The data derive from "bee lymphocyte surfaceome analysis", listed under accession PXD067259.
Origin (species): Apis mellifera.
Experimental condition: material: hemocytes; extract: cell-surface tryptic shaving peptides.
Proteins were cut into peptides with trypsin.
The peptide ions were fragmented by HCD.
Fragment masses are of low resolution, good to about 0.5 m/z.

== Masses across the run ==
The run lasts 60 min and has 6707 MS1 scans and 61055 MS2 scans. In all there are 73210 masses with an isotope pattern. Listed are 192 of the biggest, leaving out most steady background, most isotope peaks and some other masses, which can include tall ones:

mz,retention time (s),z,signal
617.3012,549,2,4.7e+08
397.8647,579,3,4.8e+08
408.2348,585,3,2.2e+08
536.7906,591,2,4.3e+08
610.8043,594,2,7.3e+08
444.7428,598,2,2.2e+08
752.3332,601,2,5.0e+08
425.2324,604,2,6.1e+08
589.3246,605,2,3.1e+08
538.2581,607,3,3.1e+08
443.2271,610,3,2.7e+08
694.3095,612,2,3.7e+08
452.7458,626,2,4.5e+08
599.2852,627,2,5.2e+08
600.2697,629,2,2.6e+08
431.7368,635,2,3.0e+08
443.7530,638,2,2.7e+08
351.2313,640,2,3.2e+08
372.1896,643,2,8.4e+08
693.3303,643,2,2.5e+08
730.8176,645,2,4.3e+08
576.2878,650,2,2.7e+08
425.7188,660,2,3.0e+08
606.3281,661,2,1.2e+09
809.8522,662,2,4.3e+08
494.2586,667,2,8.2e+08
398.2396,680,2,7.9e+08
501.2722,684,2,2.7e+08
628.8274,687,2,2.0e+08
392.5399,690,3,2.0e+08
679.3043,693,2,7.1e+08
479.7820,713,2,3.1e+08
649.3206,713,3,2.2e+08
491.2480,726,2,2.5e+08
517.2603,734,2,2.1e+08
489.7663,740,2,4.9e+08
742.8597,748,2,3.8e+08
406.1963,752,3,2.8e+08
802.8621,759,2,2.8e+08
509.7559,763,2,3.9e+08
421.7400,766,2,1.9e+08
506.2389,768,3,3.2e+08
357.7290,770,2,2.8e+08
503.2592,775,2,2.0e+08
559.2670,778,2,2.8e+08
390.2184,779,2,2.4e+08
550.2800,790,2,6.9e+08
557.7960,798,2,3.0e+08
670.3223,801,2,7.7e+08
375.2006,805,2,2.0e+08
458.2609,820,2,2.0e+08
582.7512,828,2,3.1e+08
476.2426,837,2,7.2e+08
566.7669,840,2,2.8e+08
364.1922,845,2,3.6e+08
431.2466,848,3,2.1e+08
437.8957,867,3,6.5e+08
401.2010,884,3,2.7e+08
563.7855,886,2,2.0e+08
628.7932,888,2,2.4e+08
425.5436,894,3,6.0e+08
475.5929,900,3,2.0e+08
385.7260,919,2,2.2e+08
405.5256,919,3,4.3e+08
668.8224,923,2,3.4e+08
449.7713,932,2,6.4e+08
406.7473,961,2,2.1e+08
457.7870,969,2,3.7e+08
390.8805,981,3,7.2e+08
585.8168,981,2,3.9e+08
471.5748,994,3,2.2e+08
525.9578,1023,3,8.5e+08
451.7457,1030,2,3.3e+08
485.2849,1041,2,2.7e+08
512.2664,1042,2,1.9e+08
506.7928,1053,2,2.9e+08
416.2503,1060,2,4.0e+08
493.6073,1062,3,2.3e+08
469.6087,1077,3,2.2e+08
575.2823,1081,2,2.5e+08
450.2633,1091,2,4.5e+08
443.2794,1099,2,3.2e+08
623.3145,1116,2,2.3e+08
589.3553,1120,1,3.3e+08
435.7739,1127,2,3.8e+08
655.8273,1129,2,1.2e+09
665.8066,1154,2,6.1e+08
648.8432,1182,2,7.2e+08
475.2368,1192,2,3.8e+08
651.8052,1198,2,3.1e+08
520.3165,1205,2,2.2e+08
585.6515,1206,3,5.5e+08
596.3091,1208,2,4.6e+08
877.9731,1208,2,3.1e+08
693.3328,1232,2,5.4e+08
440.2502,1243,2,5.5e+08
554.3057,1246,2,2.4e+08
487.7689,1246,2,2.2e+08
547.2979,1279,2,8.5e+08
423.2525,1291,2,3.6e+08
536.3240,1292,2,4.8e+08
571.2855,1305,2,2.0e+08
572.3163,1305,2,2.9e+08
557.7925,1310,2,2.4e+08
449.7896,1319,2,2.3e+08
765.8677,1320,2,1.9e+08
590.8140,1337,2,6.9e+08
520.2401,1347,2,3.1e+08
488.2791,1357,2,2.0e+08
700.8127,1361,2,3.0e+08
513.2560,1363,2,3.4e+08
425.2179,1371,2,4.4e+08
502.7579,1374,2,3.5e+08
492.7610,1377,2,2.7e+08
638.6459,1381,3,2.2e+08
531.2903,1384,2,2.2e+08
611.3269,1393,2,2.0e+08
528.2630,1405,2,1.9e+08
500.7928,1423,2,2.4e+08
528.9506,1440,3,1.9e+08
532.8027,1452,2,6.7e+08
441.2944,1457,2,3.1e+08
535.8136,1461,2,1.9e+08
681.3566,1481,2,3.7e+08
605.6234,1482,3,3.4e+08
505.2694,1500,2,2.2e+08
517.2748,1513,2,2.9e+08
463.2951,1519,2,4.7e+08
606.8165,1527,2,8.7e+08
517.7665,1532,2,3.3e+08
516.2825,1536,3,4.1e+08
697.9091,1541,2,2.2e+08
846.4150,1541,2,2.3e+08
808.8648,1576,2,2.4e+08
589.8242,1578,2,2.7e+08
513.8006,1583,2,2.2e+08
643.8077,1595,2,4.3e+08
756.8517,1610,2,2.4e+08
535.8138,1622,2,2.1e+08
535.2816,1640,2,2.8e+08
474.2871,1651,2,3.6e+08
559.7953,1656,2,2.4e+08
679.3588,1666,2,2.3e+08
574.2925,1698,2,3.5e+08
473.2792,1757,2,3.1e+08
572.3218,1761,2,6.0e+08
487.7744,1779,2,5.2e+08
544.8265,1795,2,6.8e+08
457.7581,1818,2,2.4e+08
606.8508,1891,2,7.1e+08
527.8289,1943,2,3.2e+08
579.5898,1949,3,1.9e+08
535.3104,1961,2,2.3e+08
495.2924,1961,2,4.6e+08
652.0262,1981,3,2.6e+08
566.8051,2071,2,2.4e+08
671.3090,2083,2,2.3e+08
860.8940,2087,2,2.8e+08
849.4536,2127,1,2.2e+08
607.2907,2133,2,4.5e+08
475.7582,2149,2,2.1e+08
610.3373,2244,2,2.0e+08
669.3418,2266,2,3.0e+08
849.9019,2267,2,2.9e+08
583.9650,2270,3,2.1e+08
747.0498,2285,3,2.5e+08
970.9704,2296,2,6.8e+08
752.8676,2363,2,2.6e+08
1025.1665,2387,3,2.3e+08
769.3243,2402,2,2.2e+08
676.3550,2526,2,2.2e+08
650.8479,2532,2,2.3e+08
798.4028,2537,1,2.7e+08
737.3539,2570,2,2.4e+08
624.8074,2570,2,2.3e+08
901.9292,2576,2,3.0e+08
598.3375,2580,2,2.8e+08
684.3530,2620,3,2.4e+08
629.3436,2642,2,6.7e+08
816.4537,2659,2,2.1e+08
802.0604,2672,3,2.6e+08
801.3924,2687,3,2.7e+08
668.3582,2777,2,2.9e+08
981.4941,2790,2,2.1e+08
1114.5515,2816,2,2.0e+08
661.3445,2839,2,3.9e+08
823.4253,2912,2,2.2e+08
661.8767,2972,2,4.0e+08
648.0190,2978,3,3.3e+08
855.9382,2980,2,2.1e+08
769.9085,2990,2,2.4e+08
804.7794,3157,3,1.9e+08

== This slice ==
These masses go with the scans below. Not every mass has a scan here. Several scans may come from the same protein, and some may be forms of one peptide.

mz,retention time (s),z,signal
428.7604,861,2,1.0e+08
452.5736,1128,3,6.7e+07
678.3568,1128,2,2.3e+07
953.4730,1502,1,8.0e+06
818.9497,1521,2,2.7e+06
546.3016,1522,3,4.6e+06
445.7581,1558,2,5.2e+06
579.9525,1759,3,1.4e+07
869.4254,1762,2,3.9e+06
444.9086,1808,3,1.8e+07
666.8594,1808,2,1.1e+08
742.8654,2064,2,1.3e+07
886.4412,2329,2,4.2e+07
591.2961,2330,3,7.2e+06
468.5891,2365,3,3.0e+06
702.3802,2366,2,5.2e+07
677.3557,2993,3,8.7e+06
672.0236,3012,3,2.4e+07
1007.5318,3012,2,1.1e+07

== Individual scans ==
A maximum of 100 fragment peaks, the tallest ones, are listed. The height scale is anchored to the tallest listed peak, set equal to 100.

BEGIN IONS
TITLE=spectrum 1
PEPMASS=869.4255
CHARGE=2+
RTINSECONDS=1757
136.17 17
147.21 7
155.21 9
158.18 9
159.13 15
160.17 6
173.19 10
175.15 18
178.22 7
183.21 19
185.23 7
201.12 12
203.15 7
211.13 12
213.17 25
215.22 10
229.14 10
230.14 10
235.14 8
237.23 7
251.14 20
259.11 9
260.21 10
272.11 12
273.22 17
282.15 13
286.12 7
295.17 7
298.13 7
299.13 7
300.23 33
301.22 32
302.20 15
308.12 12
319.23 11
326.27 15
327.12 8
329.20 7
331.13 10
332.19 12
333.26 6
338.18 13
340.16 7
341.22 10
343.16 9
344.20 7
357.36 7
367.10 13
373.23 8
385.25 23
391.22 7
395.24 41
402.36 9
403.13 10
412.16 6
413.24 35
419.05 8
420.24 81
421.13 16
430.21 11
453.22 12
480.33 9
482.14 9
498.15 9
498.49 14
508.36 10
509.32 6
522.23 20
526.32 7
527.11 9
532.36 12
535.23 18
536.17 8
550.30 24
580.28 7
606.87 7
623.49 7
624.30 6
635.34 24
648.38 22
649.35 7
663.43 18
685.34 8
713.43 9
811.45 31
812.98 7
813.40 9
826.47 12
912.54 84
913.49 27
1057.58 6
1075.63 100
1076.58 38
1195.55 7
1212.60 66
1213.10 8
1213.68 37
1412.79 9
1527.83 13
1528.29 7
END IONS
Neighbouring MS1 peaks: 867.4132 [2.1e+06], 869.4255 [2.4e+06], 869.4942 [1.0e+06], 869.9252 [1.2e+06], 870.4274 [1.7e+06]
Fragment ions:
y1 +R: 175.15
y3 +SG: 319.23
y4 +T: 420.24
y5 +D: 535.23
y6 +L: 648.38
y7 +Y: 811.45
y8 +T: 912.54
y9 +Y: 1075.63
y10 +H: 1212.60
y10 2+: 606.87
y12 +SL: 1412.79
y13 +D: 1527.83
y14 2+ +P: 812.98
b2 +LP: 211.13
b3 +D: 326.27
b4 +S: 413.24
b5 +L: 526.32
b6 +H: 663.43
b7 +Y: 826.47
y1-NH3: 158.18
y2-NH3: 215.22
y9-H2O: 1057.58
y10-NH3: 1195.55
b3-H2O: 308.12
b4-H2O: 395.24
b5-H2O: 508.36
a2: 183.21
a3: 298.13
a4: 385.25
a6: 635.34
immonium Y: 136.17
y4 M+1: 421.13
y5 M+1: 536.17
y6 M+1: 649.35
y8 M+1: 913.49
y9 M+1: 1076.58
Proposed peptide: LPDSLHYTYLDTSGR (very high)

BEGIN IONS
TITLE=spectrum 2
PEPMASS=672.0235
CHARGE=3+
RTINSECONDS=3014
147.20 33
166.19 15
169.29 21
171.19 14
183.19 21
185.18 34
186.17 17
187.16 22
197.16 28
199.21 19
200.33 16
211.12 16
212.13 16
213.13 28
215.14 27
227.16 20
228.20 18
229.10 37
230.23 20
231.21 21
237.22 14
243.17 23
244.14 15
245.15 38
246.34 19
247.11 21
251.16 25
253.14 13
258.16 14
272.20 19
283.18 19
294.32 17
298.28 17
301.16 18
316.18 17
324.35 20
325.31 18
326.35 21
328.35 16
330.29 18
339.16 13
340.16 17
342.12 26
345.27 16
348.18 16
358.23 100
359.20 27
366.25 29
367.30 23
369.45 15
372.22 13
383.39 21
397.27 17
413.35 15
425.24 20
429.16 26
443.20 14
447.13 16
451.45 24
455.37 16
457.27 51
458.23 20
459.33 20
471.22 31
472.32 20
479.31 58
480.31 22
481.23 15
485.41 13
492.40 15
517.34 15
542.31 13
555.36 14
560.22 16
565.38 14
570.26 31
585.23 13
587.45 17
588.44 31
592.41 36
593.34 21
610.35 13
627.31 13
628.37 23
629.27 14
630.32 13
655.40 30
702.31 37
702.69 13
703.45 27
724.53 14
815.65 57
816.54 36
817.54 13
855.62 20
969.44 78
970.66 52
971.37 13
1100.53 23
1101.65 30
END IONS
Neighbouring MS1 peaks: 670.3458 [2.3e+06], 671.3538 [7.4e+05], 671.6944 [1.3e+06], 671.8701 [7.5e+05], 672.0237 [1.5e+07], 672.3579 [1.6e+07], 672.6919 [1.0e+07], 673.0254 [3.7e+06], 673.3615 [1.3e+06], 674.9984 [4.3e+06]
Fragment ions:
y1 +K: 147.20
y3 +VV: 345.27
y5 +EL: 587.45
y6 +D: 702.31
y7 +I: 815.65
b2 +LL: 227.16
b3 +D: 342.12
b4 +H: 479.31
b5 +I: 592.41
b8 +FDD: 969.44
b8 2+: 485.41
b9 +M: 1100.53
a2: 199.21
b4 M+1: 480.31
y7 M+1: 816.54
Proposed peptide: LLDHIFDDMVIDELVVK (very high)

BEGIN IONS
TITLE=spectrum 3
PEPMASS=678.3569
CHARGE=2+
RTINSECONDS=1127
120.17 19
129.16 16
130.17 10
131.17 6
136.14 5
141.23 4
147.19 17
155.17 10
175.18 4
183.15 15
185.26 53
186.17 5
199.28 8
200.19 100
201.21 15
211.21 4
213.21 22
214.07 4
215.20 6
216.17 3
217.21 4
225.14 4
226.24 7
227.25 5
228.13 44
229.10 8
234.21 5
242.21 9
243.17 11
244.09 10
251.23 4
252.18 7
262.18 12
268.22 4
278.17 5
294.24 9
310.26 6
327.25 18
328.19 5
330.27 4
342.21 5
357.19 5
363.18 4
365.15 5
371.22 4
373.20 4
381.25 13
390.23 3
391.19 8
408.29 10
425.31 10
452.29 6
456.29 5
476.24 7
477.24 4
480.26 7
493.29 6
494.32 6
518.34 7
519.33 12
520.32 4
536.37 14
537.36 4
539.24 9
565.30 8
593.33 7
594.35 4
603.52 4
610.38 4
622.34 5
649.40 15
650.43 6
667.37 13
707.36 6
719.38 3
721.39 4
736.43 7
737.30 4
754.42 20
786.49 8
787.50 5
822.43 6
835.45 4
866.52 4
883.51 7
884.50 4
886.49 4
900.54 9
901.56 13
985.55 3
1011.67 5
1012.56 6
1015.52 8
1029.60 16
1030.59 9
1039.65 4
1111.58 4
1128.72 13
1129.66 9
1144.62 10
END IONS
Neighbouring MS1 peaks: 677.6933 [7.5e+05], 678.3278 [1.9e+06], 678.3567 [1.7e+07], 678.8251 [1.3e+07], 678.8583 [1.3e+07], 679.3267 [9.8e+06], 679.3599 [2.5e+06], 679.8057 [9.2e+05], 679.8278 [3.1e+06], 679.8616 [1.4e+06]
Fragment ions:
y1 +K: 147.19
y2 +F: 294.24
y3 +N: 408.29
y4 +Q: 536.37
y5 +I: 649.40
y6 +H: 786.49
y7 +N: 900.54
y8 +E: 1029.60
y9 +V: 1128.72
b2 +NL: 228.13
b3 +V: 327.25
b4 +E: 456.29
b6 +NH: 707.36
y1-H2O: 129.16
y3-NH3: 391.19
y4-H2O: 518.34
y4-NH3: 519.33
y7-NH3: 883.51
y8-NH3: 1012.56
y9-NH3: 1111.58
b2-NH3: 211.21
b3-NH3: 310.26
a2: 200.19
immonium F: 120.17
y4-NH3 M+1: 520.32
y4 M+1: 537.36
y5 M+1: 650.43
y6 M+1: 787.50
y7-NH3 M+1: 884.50
y8 M+1: 1030.59
y9 M+1: 1129.66
Proposed peptide: NLVENHIQNFK (very high)

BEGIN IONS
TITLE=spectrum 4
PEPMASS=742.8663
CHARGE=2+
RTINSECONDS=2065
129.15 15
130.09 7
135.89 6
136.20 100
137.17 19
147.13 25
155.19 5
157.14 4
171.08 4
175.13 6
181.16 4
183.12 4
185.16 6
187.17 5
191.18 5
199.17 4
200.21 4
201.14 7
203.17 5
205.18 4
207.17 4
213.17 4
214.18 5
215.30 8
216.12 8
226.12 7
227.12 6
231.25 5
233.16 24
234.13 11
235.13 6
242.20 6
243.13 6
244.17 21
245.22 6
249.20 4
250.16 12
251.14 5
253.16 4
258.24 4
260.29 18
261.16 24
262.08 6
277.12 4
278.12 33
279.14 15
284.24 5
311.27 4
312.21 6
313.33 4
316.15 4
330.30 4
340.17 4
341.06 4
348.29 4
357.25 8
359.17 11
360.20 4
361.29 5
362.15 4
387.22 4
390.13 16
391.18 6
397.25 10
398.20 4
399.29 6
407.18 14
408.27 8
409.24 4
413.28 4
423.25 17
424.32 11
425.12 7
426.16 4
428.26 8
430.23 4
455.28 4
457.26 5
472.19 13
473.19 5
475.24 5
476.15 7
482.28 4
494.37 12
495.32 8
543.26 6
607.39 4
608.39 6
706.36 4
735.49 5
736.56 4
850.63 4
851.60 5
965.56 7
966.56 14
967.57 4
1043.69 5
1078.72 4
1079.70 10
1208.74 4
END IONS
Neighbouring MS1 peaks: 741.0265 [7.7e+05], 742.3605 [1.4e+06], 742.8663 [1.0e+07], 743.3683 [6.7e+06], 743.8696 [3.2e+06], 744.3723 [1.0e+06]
Fragment ions:
y1 +K: 147.13
y2 +L: 260.29
y3 +Y: 423.25
y4 +A: 494.37
y5 +L: 607.39
y6 +Q: 735.49
y8 +DD: 965.56
b2 +YN: 278.12
b3 +E: 407.18
y1-H2O: 129.15
y2-H2O: 242.20
b2-NH3: 261.16
b3-NH3: 390.13
a2: 250.16
b3-NH3 M+1: 391.18
Proposed peptide: YNELDDQLAYLK (very high)

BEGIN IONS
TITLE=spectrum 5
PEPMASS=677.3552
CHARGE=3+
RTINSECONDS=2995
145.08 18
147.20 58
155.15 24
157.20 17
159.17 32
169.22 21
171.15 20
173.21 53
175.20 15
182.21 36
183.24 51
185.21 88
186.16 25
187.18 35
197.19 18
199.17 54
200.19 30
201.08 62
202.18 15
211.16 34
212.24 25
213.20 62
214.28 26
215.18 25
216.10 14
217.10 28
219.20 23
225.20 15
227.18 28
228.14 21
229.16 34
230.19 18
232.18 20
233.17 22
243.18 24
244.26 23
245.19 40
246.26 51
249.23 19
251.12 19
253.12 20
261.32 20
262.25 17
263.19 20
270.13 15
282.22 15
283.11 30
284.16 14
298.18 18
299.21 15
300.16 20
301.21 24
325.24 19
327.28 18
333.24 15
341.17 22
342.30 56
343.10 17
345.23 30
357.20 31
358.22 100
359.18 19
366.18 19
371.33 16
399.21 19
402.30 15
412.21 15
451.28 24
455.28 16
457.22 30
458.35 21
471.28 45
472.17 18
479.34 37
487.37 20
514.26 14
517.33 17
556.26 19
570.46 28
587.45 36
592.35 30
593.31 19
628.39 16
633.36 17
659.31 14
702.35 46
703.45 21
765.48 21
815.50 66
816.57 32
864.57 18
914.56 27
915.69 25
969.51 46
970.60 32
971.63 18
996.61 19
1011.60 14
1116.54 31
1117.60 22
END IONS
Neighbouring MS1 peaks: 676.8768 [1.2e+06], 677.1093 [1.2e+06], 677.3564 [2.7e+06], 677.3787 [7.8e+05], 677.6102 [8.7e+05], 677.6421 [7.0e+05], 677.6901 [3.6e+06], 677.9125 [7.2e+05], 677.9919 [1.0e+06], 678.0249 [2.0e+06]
Against scan 2, this peptide measures about 16.00 Da heavier. The peaks in common include scan 2's b4, b5, b8, y1, y3, y5, y6 and y7. Shifted by that mass: scan 2's b9 to 1116.54.
Fragment ions:
y1 +K: 147.20
y2 +V: 246.26
y3 +V: 345.23
y3 2+: 173.21
y5 +EL: 587.45
y6 +D: 702.35
y7 +I: 815.50
y8 +V: 914.56
b2 +LL: 227.18
b3 +D: 342.30
b4 +H: 479.34
b5 +I: 592.35
b8 +FDD: 969.51
b9 +M(ox): 1116.54
y3-H2O: 327.28
y5-NH3: 570.46
a2: 199.17
y6 M+1: 703.45
y7 M+1: 816.57
b8 M+1: 970.60
b9 M+1: 1117.60
Proposed peptide: LLDHIFDDM(ox)VIDELVVK (very high)

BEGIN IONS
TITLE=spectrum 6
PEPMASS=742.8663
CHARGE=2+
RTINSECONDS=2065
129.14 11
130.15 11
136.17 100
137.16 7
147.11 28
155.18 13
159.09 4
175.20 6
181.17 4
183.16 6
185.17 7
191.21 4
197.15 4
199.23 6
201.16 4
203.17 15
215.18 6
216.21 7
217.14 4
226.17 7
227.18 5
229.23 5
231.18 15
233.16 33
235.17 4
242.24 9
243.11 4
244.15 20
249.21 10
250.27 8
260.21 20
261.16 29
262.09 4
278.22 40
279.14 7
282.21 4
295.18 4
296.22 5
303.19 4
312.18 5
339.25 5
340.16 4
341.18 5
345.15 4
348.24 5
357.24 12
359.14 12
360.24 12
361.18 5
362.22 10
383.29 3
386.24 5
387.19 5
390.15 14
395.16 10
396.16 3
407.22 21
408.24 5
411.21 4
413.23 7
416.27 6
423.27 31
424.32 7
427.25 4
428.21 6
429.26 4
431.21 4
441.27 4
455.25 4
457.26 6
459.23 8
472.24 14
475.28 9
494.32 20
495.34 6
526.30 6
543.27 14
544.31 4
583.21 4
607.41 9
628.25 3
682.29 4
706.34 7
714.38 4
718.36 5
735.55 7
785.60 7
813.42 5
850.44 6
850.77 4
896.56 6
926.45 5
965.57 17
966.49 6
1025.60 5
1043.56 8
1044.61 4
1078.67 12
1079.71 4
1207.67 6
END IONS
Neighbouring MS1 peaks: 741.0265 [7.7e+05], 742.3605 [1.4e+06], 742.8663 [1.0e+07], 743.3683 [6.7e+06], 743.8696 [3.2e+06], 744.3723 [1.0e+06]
The same precursor as scan 4 and at about the same time. Recurring here: scan 4's b3, y1, y2, y3, y4, y5, y6 and y8.
Fragment ions:
y1 +K: 147.11
y2 +L: 260.21
y3 +Y: 423.27
y4 +A: 494.32
y5 +L: 607.41
y6 +Q: 735.55
y8 +DD: 965.57
y9 +L: 1078.67
y10 +E: 1207.67
b2 +YN: 278.22
b3 +E: 407.22
y1-H2O: 129.14
y1-NH3: 130.15
y2-H2O: 242.24
b2-NH3: 261.16
b3-NH3: 390.15
b3 M+1: 408.24
y3 M+1: 424.32
y4 M+1: 495.34
y8 M+1: 966.49
y9 M+1: 1079.71
Proposed peptide: YNELDDQLAYLK (very high)

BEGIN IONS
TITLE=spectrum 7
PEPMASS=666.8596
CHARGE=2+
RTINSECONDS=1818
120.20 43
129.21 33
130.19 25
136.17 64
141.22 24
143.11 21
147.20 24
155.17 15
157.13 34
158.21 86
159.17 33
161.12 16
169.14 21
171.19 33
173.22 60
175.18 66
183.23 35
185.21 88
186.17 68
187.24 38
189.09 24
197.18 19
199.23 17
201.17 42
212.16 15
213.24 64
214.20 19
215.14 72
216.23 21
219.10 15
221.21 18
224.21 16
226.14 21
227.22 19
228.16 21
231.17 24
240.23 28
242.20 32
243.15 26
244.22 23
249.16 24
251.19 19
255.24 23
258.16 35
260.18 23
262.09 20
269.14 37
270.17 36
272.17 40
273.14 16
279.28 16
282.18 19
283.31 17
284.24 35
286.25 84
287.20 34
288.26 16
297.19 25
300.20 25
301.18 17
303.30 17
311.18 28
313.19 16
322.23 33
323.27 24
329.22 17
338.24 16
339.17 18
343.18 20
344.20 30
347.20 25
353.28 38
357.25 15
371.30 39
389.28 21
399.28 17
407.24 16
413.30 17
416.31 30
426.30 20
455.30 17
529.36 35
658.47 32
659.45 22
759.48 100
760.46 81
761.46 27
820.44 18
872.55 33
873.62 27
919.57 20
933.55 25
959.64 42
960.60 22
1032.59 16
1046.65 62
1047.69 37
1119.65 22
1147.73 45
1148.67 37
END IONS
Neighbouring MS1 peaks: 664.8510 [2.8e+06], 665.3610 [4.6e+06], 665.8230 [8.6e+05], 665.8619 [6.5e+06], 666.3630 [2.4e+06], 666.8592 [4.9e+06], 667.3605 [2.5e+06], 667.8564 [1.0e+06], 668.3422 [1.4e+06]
Fragment ions:
y1 +R: 175.18
y2 +Q: 303.30
y3 +I: 416.31
y4 +I: 529.36
y5 +E: 658.47
y6 +T: 759.48
y7 +I: 872.55
y8 +S: 959.64
y9 +S: 1046.65
y10 +T: 1147.73
y1-H2O: 157.13
y3-NH3: 399.28
b2-NH3: 169.14
b4-NH3: 357.25
a2: 158.21
y8 M+1: 960.60
y9 M+1: 1047.69
y10 M+1: 1148.67
Proposed peptide: NATSSITEIIQR (very high)

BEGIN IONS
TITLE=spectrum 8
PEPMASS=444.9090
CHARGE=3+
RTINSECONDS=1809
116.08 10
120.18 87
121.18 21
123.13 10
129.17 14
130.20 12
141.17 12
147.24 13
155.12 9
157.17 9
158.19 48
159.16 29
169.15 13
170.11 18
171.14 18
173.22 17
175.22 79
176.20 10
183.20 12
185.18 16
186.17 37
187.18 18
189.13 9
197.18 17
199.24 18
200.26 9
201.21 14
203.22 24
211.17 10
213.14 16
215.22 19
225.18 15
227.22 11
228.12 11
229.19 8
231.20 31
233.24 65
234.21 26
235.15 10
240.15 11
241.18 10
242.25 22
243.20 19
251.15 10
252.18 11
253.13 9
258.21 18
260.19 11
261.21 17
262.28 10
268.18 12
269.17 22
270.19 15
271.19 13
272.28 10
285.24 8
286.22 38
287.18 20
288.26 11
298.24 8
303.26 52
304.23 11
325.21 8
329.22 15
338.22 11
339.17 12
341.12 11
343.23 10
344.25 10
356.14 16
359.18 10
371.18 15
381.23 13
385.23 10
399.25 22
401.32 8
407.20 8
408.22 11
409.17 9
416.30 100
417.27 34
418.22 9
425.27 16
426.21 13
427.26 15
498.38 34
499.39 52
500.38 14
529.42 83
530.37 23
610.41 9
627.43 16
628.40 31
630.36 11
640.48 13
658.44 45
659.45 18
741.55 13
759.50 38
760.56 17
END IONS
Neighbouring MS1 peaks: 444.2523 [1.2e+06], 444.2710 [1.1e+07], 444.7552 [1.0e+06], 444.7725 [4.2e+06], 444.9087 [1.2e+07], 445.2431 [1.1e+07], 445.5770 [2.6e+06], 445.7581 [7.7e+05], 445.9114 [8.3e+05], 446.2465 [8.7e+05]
The same neutral mass as scan 7, at another charge and at about the same time. The peaks in common include scan 7's y1, y2, y3, y4, y5 and y6.
Fragment ions:
y1 +R: 175.22
y2 +Q: 303.26
y3 +I: 416.30
y4 +I: 529.42
y5 +E: 658.44
y6 +T: 759.50
b2 +NA: 186.17
b7 2+: 338.22
y1-H2O: 157.17
y2-H2O: 285.24
y5-H2O: 640.48
b2-NH3: 169.15
b3-H2O: 269.17
a2: 158.19
y3 M+1: 417.27
y4 M+1: 530.37
y5 M+1: 659.45
y6 M+1: 760.56
Proposed peptide: NATSSITEIIQR (very high)

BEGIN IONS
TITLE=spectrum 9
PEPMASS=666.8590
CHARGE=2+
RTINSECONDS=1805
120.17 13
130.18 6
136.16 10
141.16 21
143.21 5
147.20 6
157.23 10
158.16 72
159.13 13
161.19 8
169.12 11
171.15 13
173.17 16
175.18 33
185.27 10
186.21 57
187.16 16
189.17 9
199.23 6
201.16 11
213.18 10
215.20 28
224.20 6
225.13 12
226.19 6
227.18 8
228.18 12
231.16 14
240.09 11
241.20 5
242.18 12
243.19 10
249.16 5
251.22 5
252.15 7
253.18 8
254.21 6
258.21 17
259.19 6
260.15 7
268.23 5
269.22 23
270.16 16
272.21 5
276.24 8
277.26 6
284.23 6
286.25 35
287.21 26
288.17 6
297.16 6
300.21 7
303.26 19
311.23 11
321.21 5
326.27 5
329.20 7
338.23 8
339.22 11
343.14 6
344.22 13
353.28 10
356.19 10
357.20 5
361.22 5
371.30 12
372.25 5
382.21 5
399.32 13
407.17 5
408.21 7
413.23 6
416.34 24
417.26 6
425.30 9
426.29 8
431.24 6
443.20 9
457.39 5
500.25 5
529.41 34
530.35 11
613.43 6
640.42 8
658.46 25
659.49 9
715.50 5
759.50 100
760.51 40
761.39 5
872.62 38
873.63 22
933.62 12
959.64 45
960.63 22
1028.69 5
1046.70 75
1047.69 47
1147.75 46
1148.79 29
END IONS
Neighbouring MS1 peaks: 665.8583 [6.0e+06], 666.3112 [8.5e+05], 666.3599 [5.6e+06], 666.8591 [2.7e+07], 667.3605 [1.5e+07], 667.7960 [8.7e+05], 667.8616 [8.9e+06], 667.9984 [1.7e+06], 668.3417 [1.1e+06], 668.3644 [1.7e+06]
Same precursor as scan 7 and at about the same time. Recurring here: scan 7's y3, y4, y5, y6, y7, y8, y9 and y10.
Fragment ions:
y1 +R: 175.18
y2 +Q: 303.26
y3 +I: 416.34
y4 +I: 529.41
y5 +E: 658.46
y6 +T: 759.50
y7 +I: 872.62
y8 +S: 959.64
y9 +S: 1046.70
y10 +T: 1147.75
b2 +NA: 186.21
b3 +T: 287.21
y1-H2O: 157.23
y2-NH3: 286.25
y3-NH3: 399.32
y5-H2O: 640.42
y9-H2O: 1028.69
b2-NH3: 169.12
b3-H2O: 269.22
b4-H2O: 356.19
b5-H2O: 443.20
a2: 158.16
y3 M+1: 417.26
y4 M+1: 530.35
y5 M+1: 659.49
y6 M+1: 760.51
y7 M+1: 873.63
y8 M+1: 960.63
y9 M+1: 1047.69
y10 M+1: 1148.79
Proposed peptide: NATSSITEIIQR (very high)

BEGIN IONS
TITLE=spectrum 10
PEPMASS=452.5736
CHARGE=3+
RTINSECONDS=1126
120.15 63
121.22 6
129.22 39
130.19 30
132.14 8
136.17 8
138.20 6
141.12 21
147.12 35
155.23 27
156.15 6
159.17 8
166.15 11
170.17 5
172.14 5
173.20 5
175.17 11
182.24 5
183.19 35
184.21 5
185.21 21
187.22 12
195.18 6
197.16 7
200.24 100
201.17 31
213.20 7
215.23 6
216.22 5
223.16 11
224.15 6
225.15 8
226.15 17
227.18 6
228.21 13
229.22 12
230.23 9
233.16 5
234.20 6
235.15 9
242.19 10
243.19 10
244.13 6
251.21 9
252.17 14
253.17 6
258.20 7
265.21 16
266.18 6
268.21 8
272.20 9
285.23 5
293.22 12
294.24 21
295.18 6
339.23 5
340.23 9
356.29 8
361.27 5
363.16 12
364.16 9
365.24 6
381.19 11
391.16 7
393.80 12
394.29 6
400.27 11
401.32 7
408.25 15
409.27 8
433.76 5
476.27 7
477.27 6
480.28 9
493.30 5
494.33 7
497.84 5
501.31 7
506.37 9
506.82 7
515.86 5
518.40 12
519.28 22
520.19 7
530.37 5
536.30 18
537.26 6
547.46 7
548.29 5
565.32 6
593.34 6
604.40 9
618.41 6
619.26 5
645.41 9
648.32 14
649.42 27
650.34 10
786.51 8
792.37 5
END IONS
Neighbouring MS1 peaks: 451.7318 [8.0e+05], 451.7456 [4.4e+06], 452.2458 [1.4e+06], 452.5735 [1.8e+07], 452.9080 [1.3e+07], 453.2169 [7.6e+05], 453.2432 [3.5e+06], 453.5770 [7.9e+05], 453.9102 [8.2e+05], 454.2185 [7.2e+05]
Same neutral mass as scan 3, at another charge and at about the same time. Shared peaks include that scan's b2, y1, y2, y3, y4, y5 and y6.
Fragment ions:
y1 +K: 147.12
y2 +F: 294.24
y3 +N: 408.25
y4 +Q: 536.30
y5 +I: 649.42
y6 +H: 786.51
y6 2+: 393.80
b2 +NL: 228.21
y1-H2O: 129.22
y4-NH3: 519.28
a2: 200.24
immonium F: 120.15
y4-NH3 M+1: 520.19
y4 M+1: 537.26
y5 M+1: 650.34
Proposed peptide: NLVENHIQNFK (very high)

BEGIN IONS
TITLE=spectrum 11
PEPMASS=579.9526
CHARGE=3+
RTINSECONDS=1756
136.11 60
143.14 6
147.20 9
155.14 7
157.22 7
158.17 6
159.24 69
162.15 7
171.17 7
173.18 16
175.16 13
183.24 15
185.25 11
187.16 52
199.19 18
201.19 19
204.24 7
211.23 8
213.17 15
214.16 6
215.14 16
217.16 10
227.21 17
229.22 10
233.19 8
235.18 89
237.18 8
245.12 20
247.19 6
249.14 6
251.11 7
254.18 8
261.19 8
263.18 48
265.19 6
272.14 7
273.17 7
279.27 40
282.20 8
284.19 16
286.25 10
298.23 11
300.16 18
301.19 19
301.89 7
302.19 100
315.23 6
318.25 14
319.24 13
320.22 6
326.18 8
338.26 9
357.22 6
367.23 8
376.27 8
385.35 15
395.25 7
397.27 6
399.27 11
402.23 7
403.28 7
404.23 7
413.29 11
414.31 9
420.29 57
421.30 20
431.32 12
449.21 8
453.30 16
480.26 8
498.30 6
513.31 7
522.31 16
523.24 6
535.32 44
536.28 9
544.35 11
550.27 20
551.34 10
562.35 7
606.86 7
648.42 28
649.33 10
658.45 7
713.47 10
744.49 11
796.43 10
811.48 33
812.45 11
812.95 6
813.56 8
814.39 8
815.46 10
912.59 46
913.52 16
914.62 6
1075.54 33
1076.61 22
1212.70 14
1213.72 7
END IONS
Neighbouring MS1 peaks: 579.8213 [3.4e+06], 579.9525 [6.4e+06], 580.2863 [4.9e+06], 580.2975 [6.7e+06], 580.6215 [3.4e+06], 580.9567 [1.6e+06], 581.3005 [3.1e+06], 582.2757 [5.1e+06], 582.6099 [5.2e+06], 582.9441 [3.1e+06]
The same neutral mass as scan 1, in a different charge state and at about the same time. Recurring here: that scan's y5, y6, y7, y8, y9, y10, y10 2+ and y14 2+.
Fragment ions:
y1 +R: 175.16
y3 +SG: 319.24
y4 +T: 420.29
y5 +D: 535.32
y6 +L: 648.42
y7 +Y: 811.48
y8 +T: 912.59
y9 +Y: 1075.54
y10 +H: 1212.70
y10 2+: 606.86
y14 2+: 812.95
b2 +LP: 211.23
b3 +D: 326.18
b4 +S: 413.29
y1-H2O: 157.22
y2-NH3: 215.14
y3-H2O: 301.19
y3-NH3: 302.19
y4-H2O: 402.23
y7-H2O 2+: 397.27
b4-H2O: 395.25
a2: 183.24
a3: 298.23
immonium Y: 136.11
y4 M+1: 421.30
y5 M+1: 536.28
y6 M+1: 649.33
y7 M+1: 812.45
y8 M+1: 913.52
y9 M+1: 1076.61
y10 M+1: 1213.72
Proposed peptide: LPDSLHYTYLDTSGR (very high)

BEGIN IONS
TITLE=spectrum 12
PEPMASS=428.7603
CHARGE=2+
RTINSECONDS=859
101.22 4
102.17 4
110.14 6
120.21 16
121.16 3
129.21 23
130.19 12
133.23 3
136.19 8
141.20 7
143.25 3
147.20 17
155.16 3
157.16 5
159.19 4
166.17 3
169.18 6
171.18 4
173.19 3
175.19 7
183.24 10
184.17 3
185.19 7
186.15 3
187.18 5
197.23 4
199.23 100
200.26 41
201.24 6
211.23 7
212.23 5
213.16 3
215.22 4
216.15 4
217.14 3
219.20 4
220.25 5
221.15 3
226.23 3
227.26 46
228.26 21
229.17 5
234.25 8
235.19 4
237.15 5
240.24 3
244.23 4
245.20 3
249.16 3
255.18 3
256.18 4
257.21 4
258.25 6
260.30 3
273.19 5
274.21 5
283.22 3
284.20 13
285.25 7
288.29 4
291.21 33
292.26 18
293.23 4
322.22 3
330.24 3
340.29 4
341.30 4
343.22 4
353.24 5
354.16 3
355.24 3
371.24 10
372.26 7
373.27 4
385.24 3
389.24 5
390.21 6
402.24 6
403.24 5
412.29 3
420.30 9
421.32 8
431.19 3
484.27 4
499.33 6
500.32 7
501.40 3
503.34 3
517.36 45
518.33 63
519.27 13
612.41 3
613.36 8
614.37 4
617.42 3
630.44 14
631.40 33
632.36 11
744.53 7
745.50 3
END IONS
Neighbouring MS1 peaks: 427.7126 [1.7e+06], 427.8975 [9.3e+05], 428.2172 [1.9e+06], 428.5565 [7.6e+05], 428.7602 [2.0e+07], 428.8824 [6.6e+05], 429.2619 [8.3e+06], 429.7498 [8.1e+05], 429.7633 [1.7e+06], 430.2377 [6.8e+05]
Fragment ions:
y1 +K: 147.20
y2 +S: 234.25
y3 +G: 291.21
y4 +E: 420.30
y5 +P: 517.36
y6 +L: 630.44
b2 +II: 227.26
b3 +L: 340.29
y1-H2O: 129.21
y3-H2O: 273.19
y4-H2O: 402.24
y5-H2O: 499.33
y5-NH3: 500.32
y6-H2O: 612.41
y6-NH3: 613.36
a2: 199.23
y5-NH3 M+1: 501.40
Proposed peptide: IILPEGSK (very high)

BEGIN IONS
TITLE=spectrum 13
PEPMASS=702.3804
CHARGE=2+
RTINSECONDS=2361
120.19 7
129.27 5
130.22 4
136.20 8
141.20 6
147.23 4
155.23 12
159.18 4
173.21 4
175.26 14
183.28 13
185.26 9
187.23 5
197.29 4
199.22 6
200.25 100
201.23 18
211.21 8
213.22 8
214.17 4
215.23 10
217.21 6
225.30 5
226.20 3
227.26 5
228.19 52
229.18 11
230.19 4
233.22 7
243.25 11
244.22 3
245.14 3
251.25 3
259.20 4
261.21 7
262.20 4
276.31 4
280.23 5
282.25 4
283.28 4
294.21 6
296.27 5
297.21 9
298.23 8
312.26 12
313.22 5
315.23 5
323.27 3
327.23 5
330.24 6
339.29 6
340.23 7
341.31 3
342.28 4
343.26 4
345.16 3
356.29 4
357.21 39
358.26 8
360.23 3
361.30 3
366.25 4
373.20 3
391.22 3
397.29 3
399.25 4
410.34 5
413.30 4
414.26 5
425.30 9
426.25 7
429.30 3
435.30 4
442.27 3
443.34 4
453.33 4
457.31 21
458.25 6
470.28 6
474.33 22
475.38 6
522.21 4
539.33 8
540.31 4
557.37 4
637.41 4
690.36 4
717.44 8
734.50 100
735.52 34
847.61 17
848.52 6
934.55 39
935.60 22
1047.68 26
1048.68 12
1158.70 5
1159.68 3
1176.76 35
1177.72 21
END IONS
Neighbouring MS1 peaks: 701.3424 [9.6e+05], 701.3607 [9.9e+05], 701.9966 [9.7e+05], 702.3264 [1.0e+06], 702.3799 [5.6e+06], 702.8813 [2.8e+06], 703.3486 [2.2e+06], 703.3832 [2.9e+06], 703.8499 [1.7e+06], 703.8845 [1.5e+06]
Fragment ions:
y1 +R: 175.26
y2 +T: 276.31
y4 +PT: 474.33
y5 +Y: 637.41
y6 +P: 734.50
y7 +L: 847.61
y8 +S: 934.55
y9 +L: 1047.68
y10 +E: 1176.76
b2 +NI: 228.19
b3 +E: 357.21
b4 +L: 470.28
b5 +S: 557.37
y2-NH3: 259.20
y3-NH3: 360.23
y4-NH3: 457.31
y6-NH3: 717.44
y10-H2O: 1158.70
b2-NH3: 211.21
b3-H2O: 339.29
b3-NH3: 340.23
b4-NH3: 453.33
b5-H2O: 539.33
a2: 200.25
a4: 442.27
immonium Y: 136.20
b3 M+1: 358.26
y4-NH3 M+1: 458.25
y4 M+1: 475.38
y6 M+1: 735.52
y7 M+1: 848.52
y8 M+1: 935.60
y9 M+1: 1048.68
y10 M+1: 1177.72
Proposed peptide: NIELSLPYPTTR (very high)

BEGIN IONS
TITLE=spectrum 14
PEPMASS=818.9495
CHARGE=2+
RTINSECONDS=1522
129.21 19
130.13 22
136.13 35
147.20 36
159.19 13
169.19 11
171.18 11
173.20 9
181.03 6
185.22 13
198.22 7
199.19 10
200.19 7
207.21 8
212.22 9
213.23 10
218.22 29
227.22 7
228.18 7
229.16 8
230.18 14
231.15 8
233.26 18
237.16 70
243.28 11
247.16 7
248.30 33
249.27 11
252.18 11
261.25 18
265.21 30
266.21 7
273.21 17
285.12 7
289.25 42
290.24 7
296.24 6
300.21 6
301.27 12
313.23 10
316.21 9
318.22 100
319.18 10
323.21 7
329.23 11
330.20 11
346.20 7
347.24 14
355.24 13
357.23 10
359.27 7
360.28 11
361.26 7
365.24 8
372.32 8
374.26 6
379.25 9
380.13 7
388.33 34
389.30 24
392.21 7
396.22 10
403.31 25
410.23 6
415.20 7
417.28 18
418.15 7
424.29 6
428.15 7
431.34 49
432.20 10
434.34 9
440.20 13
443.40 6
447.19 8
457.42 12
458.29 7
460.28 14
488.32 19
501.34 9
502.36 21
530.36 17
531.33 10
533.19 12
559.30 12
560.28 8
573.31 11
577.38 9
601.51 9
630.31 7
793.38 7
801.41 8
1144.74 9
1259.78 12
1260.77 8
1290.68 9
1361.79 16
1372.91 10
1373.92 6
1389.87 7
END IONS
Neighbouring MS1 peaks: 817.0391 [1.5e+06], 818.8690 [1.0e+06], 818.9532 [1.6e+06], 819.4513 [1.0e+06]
Fragment ions:
y1 +K: 147.20
y2 +T: 248.30
y3 +V: 347.24
y4 +S: 434.34
y7 2+ +PVI: 372.32
y11: 1144.74
y12 +D: 1259.78
y13 +L: 1372.91
b2 +TY: 265.21
b12: 1290.68
b13 +V: 1389.87
y1-H2O: 129.21
y1-NH3: 130.13
y2-H2O: 230.18
y3-H2O: 329.23
y3-NH3: 330.20
y4-NH3: 417.28
y5-NH3: 530.36
b2-H2O: 247.16
b3-H2O: 360.28
a2: 237.16
immonium Y: 136.13
y12 M+1: 1260.77
y13 M+1: 1373.92
Proposed peptide: TYLDTSGRPVISVTK (very high)

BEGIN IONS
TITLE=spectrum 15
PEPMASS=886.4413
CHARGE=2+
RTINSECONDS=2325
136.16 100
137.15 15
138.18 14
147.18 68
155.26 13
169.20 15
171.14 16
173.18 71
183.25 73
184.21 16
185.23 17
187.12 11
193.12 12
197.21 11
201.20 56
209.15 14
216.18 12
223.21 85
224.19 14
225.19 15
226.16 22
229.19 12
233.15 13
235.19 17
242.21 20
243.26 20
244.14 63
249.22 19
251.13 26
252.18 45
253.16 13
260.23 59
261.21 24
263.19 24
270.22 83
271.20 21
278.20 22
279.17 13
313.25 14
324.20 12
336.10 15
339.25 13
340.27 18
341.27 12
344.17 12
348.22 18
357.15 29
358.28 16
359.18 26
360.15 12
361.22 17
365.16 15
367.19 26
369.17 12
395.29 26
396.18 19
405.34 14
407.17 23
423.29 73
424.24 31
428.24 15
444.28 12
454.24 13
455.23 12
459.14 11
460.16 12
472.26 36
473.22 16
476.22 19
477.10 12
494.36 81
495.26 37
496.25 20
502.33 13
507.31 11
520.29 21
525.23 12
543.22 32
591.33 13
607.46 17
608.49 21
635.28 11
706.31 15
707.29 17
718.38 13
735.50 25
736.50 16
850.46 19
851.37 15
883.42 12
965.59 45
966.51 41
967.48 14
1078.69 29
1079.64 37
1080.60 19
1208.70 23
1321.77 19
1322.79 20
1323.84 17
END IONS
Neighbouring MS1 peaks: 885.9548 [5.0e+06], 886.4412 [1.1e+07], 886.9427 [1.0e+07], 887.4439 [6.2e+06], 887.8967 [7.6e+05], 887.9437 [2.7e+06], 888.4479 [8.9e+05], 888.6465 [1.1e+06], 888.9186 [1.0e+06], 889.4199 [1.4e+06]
Against scan 4, this peptide measures about 287.15 Da heavier. The peaks in common include scan 4's y1, y3, y4, y5, y6 and y8.
Fragment ions:
y1 +K: 147.18
y3 +YL: 423.29
y4 +A: 494.36
y5 +L: 607.46
y6 +Q: 735.50
y7 +D: 850.46
y8 +D: 965.59
y9 +L: 1078.69
y11 +NE: 1321.77
b2 +VT: 201.20
y2-H2O: 242.21
y3-H2O: 405.34
b2-H2O: 183.25
b3-H2O: 270.22
a2: 173.18
y2 or a3: 260.23
immonium Y: 136.16
Proposed peptide: VTSYNELDDQLAYLK (very high)

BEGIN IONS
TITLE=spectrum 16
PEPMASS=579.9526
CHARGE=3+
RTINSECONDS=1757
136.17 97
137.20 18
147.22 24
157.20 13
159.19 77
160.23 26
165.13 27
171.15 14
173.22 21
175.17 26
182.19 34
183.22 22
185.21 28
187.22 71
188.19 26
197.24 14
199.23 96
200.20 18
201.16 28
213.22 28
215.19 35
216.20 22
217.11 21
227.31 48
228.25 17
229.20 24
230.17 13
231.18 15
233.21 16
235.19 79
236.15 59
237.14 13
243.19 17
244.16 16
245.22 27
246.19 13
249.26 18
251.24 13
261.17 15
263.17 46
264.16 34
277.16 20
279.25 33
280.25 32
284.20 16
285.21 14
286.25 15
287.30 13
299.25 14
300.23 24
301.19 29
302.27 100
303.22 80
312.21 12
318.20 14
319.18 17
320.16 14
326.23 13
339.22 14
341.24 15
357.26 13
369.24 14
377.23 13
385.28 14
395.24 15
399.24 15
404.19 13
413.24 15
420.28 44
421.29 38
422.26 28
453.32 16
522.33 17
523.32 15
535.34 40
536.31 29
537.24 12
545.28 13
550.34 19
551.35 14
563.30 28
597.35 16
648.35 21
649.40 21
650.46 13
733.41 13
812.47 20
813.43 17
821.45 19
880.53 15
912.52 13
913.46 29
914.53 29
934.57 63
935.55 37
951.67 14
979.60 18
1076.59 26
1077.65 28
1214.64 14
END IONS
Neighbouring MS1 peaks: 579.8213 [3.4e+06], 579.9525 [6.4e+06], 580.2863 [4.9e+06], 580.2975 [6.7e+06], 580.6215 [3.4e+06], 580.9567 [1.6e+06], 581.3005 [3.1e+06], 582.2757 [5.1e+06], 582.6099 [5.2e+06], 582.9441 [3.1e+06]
Same precursor as scan 11 and at about the same time. Shared peaks include scan 11's b3, b4, y1, y3, y4, y5, y6 and y8.
Fragment ions:
y1 +R: 175.17
y3 +SG: 319.18
y4 +T: 420.28
y5 +D: 535.34
y6 +L: 648.35
y8 +TY: 912.52
b3 +LPD: 326.23
b4 +S: 413.24
y3-H2O: 301.19
b4-H2O: 395.24
immonium Y: 136.17
Proposed peptide: LPDSLHYTYLDTSGR (very high)

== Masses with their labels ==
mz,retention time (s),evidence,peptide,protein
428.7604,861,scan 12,IILPEGSK,Rpn1
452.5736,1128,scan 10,NLVENHIQNFK,Rpn1
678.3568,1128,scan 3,NLVENHIQNFK,Rpn1
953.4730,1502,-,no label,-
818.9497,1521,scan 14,TYLDTSGRPVISVTK,Rpn1
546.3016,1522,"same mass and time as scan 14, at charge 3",TYLDTSGRPVISVTK,Rpn1
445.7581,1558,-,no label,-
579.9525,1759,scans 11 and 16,LPDSLHYTYLDTSGR,Rpn1
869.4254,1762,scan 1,LPDSLHYTYLDTSGR,Rpn1
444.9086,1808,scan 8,NATSSITEIIQR,Rpn1
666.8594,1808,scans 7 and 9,NATSSITEIIQR,Rpn1
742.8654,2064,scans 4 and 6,YNELDDQLAYLK,Rpn1
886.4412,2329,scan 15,VTSYNELDDQLAYLK,Rpn1
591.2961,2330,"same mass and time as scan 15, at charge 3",VTSYNELDDQLAYLK,Rpn1
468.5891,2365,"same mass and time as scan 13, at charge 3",NIELSLPYPTTR,Rpn1
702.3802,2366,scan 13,NIELSLPYPTTR,Rpn1
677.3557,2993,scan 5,LLDHIFDDM(ox)VIDELVVK,Rpn1
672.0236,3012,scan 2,LLDHIFDDMVIDELVVK,Rpn1
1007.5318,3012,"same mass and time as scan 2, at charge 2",LLDHIFDDMVIDELVVK,Rpn1

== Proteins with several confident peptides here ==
- Scans 1, 2, 3, 4, 5, 6, 7, 8, 9, 10, 11, 12, 13, 14, 15 and 16: 9 peptides of Dolichyl-diphosphooligosaccharide--protein glycosyltransferase subunit 1 (Rpn1, A0A7M6UGK8). These scans cover residues 354-412, 414-424, 489-503 and 524-535 of its 608 residues.